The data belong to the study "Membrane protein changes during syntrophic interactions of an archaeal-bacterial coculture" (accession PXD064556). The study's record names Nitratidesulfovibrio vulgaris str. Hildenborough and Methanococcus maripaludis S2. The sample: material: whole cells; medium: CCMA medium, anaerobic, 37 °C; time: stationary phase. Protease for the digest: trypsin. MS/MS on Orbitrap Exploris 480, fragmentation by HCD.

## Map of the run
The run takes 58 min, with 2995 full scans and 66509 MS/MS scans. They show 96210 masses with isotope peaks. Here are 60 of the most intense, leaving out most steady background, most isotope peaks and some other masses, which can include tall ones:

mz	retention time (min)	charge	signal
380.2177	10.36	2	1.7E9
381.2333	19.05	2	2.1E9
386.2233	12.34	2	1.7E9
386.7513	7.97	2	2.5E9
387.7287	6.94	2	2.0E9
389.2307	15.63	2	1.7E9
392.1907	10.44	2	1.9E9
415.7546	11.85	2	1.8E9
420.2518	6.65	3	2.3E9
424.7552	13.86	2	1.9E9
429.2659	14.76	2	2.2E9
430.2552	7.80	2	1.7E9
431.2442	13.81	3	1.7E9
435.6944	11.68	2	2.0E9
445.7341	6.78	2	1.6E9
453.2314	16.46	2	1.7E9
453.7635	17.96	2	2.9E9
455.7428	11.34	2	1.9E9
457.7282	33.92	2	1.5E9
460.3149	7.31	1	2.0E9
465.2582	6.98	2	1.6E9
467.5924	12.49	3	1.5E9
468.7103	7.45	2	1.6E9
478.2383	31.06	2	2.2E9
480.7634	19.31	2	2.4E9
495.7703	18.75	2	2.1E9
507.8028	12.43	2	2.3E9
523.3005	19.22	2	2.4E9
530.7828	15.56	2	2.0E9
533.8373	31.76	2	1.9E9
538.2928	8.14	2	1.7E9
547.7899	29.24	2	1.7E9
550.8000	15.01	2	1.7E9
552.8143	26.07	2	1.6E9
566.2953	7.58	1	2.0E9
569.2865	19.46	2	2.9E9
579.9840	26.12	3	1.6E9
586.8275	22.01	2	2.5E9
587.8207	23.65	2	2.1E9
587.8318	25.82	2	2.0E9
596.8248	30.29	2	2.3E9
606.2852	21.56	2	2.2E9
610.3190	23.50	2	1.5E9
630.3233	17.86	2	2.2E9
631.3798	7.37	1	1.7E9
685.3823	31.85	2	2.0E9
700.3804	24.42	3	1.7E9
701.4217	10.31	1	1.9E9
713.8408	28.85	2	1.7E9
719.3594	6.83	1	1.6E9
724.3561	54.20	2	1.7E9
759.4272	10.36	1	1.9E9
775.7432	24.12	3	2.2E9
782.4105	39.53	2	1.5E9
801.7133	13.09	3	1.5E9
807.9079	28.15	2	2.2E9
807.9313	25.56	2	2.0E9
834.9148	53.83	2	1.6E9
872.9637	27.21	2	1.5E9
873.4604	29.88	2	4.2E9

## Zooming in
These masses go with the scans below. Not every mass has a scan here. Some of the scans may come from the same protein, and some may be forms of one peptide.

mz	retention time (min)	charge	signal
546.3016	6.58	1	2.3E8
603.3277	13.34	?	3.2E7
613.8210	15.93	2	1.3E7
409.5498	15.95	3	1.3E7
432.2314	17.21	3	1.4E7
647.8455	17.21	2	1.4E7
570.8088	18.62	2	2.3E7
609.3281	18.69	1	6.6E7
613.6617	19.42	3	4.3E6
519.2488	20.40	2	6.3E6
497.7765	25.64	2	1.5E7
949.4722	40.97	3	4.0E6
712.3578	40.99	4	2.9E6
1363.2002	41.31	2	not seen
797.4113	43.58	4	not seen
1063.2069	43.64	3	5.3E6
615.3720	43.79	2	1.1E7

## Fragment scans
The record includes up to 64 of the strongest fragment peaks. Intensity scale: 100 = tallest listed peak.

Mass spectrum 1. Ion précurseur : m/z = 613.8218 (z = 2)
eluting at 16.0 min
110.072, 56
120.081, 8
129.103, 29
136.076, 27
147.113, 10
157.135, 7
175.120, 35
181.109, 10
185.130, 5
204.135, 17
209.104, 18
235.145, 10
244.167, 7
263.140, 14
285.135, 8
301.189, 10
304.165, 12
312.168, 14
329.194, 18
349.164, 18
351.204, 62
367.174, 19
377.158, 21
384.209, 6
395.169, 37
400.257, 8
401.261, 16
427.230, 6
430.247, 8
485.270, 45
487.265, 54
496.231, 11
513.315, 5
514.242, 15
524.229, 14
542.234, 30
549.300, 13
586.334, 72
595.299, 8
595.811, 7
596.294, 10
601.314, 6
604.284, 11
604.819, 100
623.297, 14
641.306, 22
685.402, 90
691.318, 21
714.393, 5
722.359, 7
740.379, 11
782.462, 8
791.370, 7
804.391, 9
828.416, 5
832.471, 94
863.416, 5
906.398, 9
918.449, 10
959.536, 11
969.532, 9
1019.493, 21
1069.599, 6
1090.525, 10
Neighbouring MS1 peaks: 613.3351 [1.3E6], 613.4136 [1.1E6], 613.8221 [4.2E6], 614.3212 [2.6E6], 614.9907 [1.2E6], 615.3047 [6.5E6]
Leading candidate: EGAHFVVGTPGR 0.99
Fragment assignments:
110.072  imm. H
120.081  imm. F
175.120  y1
181.109  AH-CO internal
209.104  AH internal
285.135  HF internal
312.168  y3-NH3
329.194  y3
367.174  a4
377.158  b4-H2O
395.169  b4
430.247  y4
485.270  y9^2
487.265  y5
514.242  a5
524.229  b5-H2O
542.234  b5
549.300  y11^2
586.334  y6
604.819  prec-H2O^2
623.297  b6-H2O
641.306  b6
685.402  y7
722.359  b7-H2O
740.379  b7
832.471  y8
969.532  y9

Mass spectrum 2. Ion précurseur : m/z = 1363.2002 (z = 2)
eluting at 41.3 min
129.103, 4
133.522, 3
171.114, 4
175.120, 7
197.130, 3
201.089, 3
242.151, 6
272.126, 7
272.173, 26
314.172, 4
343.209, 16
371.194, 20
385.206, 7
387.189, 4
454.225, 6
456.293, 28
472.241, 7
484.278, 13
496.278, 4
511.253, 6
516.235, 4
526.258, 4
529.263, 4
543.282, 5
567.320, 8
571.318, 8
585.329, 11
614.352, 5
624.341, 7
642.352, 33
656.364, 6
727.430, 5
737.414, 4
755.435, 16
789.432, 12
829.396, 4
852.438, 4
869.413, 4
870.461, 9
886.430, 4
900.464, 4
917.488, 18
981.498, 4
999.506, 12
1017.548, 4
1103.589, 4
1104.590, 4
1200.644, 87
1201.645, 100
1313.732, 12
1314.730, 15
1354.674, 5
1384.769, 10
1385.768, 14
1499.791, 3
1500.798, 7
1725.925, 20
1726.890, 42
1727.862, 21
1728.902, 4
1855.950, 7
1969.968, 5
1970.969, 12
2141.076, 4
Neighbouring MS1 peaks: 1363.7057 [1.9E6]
Leading candidate: VAAEITGIDEPEDALPSVQFADLAPR as its M+1 isotope 0.40
Fragment assignments:
171.114  b2
175.120  y1
201.089  AE internal
242.151  b3
272.126  AAE internal
272.173  y2
314.172  AEI internal
343.209  y3
371.194  b4
387.189  TGID internal
456.293  y4
484.278  b5
567.320  b6-H2O
571.318  y5
585.329  b6
614.352  a7
624.341  b7-H2O
642.352  b7
737.414  b8-H2O
755.435  b8
789.432  y7
852.438  b9-H2O
870.461  b9
900.464  y8-NH3
917.488  y8
981.498  b10-H2O
999.506  b10
1103.589  y10
1104.590  y10 isotope
1200.644  y11
1201.645  y11 isotope
1313.732  y12
1314.730  y12 isotope
1384.769  y13
1385.768  y13 isotope
1499.791  y14
1500.798  y14 isotope
1969.968  y18
1970.969  y18 isotope

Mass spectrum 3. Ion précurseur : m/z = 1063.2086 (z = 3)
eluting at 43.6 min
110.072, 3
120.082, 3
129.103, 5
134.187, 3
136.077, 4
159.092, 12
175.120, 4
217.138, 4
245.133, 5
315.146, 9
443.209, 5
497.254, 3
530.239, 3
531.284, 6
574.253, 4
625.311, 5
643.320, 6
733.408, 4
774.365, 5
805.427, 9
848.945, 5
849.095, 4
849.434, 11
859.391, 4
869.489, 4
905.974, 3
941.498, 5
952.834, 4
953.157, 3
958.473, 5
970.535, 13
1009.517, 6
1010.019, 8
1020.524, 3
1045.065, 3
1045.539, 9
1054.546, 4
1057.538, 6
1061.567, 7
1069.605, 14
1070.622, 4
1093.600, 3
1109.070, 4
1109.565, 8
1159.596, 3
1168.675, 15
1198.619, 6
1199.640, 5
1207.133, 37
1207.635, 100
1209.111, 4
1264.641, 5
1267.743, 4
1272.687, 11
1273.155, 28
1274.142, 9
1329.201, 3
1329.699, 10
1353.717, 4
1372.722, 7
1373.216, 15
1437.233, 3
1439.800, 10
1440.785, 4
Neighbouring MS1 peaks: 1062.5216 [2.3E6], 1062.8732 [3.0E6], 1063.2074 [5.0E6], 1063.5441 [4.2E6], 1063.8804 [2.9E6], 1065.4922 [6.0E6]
Leading candidate: unassigned

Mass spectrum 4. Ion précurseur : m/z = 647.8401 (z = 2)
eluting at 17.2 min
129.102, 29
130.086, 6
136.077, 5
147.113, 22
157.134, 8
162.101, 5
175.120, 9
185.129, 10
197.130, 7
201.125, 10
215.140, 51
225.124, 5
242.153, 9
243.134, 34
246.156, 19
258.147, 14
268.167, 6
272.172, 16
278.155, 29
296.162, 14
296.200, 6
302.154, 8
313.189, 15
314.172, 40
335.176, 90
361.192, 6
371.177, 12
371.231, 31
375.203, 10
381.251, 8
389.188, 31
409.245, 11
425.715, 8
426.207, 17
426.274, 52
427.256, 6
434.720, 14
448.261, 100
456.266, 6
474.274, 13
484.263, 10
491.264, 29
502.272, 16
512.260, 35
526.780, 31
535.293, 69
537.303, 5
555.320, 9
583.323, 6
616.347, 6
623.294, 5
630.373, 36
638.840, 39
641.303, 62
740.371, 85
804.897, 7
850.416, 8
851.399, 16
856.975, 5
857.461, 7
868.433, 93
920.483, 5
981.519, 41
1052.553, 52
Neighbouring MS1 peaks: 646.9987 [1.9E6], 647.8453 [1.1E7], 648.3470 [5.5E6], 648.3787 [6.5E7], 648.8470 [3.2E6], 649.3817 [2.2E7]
Leading candidate: ELALQVEHEAR 0.90
Fragment assignments:
157.134  LA-CO internal
175.120  y1
185.129  LA internal
215.140  a2
225.124  b2-H2O
242.153  LQ internal
243.134  b2
246.156  y2
296.162  b3-H2O
313.189  ALQ internal
314.172  b3
375.203  y3
409.245  b4-H2O
425.715  y7-H2O^2
426.207  y7-NH3^2
426.274  LALQ internal
427.256  b4
434.720  y7^2
491.264  y8^2
512.260  y4
526.780  y9^2
537.303  b5-H2O
555.320  b5
583.323  y10^2
623.294  y5-H2O
638.840  prec-H2O^2
641.303  y5
740.371  y6
850.416  y7-H2O
851.399  y7-NH3
868.433  y7
920.483  b8
981.519  y8
1052.553  y9

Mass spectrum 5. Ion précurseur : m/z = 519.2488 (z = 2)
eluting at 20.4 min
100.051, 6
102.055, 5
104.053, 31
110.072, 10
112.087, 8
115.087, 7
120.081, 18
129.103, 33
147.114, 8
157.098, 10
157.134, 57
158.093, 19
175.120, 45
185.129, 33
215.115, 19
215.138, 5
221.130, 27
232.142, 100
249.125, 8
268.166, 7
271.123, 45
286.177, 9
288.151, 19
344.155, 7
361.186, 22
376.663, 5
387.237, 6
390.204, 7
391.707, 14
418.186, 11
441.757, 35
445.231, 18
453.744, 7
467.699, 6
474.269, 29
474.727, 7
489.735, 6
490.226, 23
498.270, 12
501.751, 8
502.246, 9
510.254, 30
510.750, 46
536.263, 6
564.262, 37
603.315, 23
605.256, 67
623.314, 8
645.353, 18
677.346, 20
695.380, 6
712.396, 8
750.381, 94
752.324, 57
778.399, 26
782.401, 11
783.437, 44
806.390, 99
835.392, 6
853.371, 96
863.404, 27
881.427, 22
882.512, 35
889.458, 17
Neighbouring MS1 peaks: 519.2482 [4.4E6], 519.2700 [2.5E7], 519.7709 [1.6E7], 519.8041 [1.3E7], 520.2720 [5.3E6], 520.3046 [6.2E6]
Leading candidate: ALTFDEADR 0.90
Fragment assignments:
102.055  imm. E
112.087  imm. R-NH3
120.081  imm. F
157.134  a2
158.093  y1-NH3
175.120  y1
185.129  b2
268.166  b3-H2O
286.177  b3
344.155  y3-NH3
361.186  y3
376.663  y6^2
418.186  y7-H2O^2
474.727  y8-H2O^2
490.226  y4
605.256  y5
752.324  y6
853.371  y7
Further peaks fit a co-eluting peptide: MRFELEGR (2+, m/z 519.27): y2 232.142, b2 288.151, y4 474.269, b4 564.262, y5 603.315, b5 677.346, y6 750.381, b6 806.390

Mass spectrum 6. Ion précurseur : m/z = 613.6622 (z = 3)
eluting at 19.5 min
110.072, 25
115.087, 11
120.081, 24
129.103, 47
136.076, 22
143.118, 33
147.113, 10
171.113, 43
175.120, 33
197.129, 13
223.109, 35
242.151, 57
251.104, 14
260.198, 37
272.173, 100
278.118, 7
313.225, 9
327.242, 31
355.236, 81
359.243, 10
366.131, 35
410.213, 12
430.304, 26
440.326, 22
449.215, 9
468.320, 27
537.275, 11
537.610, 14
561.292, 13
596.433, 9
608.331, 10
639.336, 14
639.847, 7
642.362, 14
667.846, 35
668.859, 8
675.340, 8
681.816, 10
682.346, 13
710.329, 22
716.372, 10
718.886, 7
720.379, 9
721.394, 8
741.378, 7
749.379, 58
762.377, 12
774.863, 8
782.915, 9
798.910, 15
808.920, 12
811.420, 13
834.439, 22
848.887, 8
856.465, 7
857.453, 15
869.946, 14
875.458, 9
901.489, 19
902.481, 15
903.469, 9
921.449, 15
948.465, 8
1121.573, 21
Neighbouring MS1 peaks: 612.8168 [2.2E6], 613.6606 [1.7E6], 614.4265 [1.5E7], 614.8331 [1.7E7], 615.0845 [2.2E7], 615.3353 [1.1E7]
Leading candidate: VAAVYGGVGYGKQNDALR as its M+1 isotope 0.99
Fragment assignments:
136.076  imm. Y
143.118  a2
171.113  b2
175.120  y1
242.151  b3
359.243  y3
561.292  y10^2
639.336  y12^2
667.846  y13^2
716.372  y6
749.379  y14^2
798.910  y15^2
834.439  y16^2
869.946  y17^2
901.489  y8
1121.573  y10

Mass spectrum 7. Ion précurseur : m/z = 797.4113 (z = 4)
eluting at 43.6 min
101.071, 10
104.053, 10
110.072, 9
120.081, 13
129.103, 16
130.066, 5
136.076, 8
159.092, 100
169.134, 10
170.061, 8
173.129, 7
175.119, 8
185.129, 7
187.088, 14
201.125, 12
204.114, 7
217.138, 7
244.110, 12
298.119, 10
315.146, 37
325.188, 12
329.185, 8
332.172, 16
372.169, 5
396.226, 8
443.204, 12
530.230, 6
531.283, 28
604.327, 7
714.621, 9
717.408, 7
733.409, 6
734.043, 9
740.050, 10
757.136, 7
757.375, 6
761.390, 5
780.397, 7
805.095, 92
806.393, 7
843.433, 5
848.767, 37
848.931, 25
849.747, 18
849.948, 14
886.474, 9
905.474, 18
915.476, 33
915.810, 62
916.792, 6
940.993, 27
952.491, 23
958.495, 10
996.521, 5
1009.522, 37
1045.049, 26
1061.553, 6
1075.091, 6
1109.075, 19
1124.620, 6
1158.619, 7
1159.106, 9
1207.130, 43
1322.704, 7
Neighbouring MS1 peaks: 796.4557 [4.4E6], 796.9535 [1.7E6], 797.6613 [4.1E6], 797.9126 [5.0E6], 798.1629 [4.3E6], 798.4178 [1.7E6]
Leading candidate: AGWQSLMPVQAHALPYLFDGRDLMVQSR 0.99
Fragment assignments:
101.071  a2
104.053  imm. M
110.072  imm. H
120.081  imm. F
136.076  imm. Y
159.092  imm. W
173.129  SL-CO internal
175.119  y1
185.129  AL internal
201.125  SL internal
244.110  GW internal
315.146  b3
325.188  PVQ internal
329.185  QSL internal
372.169  GWQ internal
396.226  PVQA internal
443.204  b4
530.230  b5
531.283  y9^2
604.327  PVQAHA internal
733.409  y6
780.397  b21^3
805.095  y21^3
848.767  y22^3
848.931  y14^2
886.474  y23^3
905.474  y15^2
915.476  y24^3
915.810  y24^3 isotope
940.993  y16^2
1009.522  y17^2
1045.049  y18^2
1061.553  y9
1109.075  y19^2
1158.619  y20^2
1207.130  y21^2

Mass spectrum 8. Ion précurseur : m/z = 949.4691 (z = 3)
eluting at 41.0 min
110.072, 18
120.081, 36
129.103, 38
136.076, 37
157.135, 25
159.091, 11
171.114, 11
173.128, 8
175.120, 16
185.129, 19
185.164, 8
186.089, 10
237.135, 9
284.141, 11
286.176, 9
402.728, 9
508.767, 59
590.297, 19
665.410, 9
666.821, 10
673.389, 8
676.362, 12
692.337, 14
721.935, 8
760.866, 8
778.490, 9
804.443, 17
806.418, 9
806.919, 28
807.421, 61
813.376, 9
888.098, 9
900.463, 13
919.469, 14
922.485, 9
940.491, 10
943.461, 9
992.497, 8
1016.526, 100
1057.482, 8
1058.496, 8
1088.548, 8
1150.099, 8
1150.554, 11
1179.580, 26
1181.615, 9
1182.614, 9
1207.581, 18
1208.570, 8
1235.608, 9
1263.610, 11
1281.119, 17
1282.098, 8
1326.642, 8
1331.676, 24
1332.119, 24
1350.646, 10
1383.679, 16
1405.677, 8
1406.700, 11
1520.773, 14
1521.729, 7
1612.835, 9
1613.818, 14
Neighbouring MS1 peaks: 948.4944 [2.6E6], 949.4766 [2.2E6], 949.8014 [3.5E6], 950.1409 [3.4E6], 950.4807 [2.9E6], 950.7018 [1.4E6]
Against scan 5, the neutral mass is about 1808.90 Da heavier. The peaks in common include scan 5's b2, b3 and y1. Shifted by that mass, divided by the ion's charge: that scan's y6^2 to 1281.119 (y21^2 here).
Leading candidate: ALTFDEADRMLSIGFYPDMKEIQR 0.99
Fragment assignments:
120.081  imm. F
136.076  imm. Y
157.135  a2
171.114  IG internal
175.120  y1
185.129  b2
286.176  b3
402.728  y6^2
508.767  y8^2
590.297  y9^2
666.821  b12-H2O^2
673.389  y5
692.337  y11^2
760.866  b14^2
804.443  y6
888.098  y22^3
919.469  y7
943.461  prec-H2O^3
992.497  y16^2
1016.526  y8
1179.580  y9
1207.581  y20^2
1235.608  a11
1263.610  b11
1281.119  y21^2
1326.642  y10
1350.646  b12
1383.679  y11

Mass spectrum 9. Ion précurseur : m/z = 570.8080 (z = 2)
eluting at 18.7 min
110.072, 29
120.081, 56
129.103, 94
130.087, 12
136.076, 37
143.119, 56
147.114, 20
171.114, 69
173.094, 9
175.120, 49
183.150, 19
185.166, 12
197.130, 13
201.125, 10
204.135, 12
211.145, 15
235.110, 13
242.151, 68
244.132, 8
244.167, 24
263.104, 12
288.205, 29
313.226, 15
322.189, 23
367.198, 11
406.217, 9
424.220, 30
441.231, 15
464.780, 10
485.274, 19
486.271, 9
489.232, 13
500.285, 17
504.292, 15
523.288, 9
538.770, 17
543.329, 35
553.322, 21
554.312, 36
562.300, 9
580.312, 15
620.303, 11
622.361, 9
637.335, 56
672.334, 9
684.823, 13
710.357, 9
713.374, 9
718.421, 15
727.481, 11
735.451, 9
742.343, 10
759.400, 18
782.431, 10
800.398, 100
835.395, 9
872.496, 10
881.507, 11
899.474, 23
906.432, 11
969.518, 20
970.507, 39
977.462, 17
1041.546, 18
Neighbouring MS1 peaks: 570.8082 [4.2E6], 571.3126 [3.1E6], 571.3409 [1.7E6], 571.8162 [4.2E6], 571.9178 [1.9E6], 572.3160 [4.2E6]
Leading candidate: VAAVYGGVGYGK 0.99
Fragment assignments:
129.103  y1-H2O
130.087  y1-NH3
136.076  imm. Y
143.119  a2
147.114  y1
171.114  b2
204.135  y2
242.151  b3
367.198  y3
424.220  y4
486.271  b5-H2O
523.288  y5
562.300  prec-NH3^2
580.312  y6
620.303  y7-NH3
637.335  y7
800.398  y8
899.474  y9
970.507  y10
1041.546  y11

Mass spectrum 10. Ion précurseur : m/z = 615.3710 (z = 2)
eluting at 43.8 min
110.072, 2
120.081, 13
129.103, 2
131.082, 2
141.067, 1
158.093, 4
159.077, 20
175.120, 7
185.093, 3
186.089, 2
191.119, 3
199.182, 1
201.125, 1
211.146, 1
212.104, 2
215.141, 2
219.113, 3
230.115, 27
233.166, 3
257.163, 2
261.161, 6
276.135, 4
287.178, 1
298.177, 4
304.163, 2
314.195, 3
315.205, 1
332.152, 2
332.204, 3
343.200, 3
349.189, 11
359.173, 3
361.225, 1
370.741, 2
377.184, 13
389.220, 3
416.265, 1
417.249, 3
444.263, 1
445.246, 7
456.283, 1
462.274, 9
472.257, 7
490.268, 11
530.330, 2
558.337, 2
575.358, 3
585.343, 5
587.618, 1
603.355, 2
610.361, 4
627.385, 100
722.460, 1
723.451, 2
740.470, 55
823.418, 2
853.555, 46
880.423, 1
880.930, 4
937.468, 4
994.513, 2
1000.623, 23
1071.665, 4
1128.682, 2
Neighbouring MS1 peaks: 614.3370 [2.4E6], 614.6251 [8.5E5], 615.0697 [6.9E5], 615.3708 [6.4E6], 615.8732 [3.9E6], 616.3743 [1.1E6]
Leading candidate: TGAFLLPLLER 0.99
Fragment assignments:
120.081  imm. F
131.082  a2
141.067  b2-H2O
158.093  y1-NH3
159.077  b2
175.120  y1
191.119  AF-CO internal
211.146  LP internal
212.104  b3-H2O
219.113  AF internal
230.115  b3
233.166  FL-CO internal
261.161  FL internal
276.135  GAF internal
304.163  y2
314.195  y5^2
349.189  a4
359.173  b4-H2O
370.741  y6^2
377.184  b4
389.220  GAFL internal
417.249  y3
462.274  a5
472.257  b5-H2O
490.268  b5
530.330  y4
575.358  a6
585.343  b6-H2O
603.355  b6
610.361  y5-NH3
627.385  y5
722.460  y6-H2O
740.470  y6
853.555  y7
1000.623  y8
1071.665  y9
1128.682  y10

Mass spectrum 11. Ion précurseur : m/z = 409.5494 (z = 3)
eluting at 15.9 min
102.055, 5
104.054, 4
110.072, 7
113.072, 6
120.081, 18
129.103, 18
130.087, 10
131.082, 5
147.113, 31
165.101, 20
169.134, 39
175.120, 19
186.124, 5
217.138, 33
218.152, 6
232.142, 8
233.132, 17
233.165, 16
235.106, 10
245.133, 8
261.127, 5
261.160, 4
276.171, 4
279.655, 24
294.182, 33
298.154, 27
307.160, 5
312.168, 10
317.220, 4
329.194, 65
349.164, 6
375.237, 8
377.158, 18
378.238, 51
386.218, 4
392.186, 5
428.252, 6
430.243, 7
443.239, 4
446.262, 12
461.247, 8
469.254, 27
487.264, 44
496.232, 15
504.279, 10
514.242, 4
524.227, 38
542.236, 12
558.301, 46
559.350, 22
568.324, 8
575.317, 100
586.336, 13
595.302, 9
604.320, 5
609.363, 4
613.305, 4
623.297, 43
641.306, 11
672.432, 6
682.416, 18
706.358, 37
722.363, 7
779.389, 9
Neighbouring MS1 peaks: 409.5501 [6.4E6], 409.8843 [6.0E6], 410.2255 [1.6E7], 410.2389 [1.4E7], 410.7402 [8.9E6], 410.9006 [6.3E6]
The same neutral mass as scan 1, at another charge and at about the same time. The peaks in common include that scan's b5, b6, y1, y3, y4, y5 and y6.
Leading candidate: EGAHFVVGTPGR 0.99
Fragment assignments:
102.055  a1
110.072  imm. H
120.081  imm. F
165.101  y3^2
175.120  y1
232.142  y2
312.168  y3-NH3
329.194  y3
377.158  b4-H2O
430.243  y4
469.254  y5-H2O
487.264  y5
514.242  a5
524.227  b5-H2O
542.236  b5
568.324  y6-H2O
586.336  y6
623.297  b6-H2O
641.306  b6
722.363  b7-H2O
779.389  b8-H2O
Further peaks fit a co-eluting peptide: M[Oxidation]LIEVAK (2+, m/z 410.24): y1 147.113, y2 218.152, b2 261.127, y3 317.220, y4 446.262, y5 559.350, y6 672.432

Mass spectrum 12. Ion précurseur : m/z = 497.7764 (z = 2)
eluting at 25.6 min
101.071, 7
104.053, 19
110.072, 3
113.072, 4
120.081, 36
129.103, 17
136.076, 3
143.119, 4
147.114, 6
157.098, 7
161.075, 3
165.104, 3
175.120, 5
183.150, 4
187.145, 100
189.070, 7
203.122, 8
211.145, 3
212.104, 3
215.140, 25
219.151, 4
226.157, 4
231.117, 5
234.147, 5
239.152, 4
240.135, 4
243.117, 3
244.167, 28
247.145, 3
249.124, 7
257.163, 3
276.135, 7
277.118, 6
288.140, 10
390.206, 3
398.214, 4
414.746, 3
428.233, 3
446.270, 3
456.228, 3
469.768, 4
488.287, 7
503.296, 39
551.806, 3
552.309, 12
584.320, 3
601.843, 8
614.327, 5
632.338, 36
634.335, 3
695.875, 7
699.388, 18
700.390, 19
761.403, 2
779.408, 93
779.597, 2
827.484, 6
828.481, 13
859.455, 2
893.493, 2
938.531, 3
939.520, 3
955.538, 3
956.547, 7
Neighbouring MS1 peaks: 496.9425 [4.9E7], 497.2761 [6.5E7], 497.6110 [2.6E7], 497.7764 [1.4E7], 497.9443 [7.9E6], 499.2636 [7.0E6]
Leading candidate: TLFEGTGLR as its M+1 isotope 0.99
Fragment assignments:
120.081  imm. F
175.120  y1
187.145  a2
215.140  b2
249.124  FE-CO internal
277.118  FE internal
390.206  y7^2
446.270  y4
503.296  y5
614.327  y6-H2O
632.338  y6
761.403  y7-H2O
779.408  y7

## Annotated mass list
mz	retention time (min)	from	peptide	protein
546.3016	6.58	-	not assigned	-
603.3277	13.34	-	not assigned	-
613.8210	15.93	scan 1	EGAHFVVGTPGR	ATP-dependent RNA helicase, DEAD/DEAH box family (Q726L8)
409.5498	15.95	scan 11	EGAHFVVGTPGR	ATP-dependent RNA helicase, DEAD/DEAH box family (Q726L8)
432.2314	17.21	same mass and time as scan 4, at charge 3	ELALQVEHEAR	ATP-dependent RNA helicase, DEAD/DEAH box family (Q726L8)
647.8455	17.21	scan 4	ELALQVEHEAR	ATP-dependent RNA helicase, DEAD/DEAH box family (Q726L8)
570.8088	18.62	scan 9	VAAVYGGVGYGK	ATP-dependent RNA helicase, DEAD/DEAH box family (Q726L8)
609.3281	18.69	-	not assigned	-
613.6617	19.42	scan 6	VAAVYGGVGYGKQNDALR as its M+1 isotope	ATP-dependent RNA helicase, DEAD/DEAH box family (Q726L8)
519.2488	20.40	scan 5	ALTFDEADR	ATP-dependent RNA helicase, DEAD/DEAH box family (Q726L8)
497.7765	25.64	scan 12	TLFEGTGLR as its M+1 isotope	ATP-dependent RNA helicase, DEAD/DEAH box family (Q726L8)
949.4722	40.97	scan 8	ALTFDEADRMLSIGFYPDMKEIQR	ATP-dependent RNA helicase, DEAD/DEAH box family (Q726L8)
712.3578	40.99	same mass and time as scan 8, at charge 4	ALTFDEADRMLSIGFYPDMKEIQR	ATP-dependent RNA helicase, DEAD/DEAH box family (Q726L8)
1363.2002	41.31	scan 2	VAAEITGIDEPEDALPSVQFADLAPR as its M+1 isotope (only a guess)	ATP-dependent RNA helicase, DEAD/DEAH box family (Q726L8), if the peptide is right
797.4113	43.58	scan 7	AGWQSLMPVQAHALPYLFDGRDLMVQSR	ATP-dependent RNA helicase, DEAD/DEAH box family (Q726L8)
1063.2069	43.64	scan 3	not assigned	-
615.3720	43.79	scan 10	TGAFLLPLLER	ATP-dependent RNA helicase, DEAD/DEAH box family (Q726L8)

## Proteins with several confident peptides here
- Scans 1, 4, 5, 6, 7, 8, 9, 10, 11 and 12: 9 peptides of ATP-dependent RNA helicase, DEAD/DEAH box family (DVU_3088, Q726L8, Nitratidesulfovibrio vulgaris). These scans cover residues 55-82, 88-98, 116-165 and 182-205 of its 577 residues. Scan 2 may belong here too.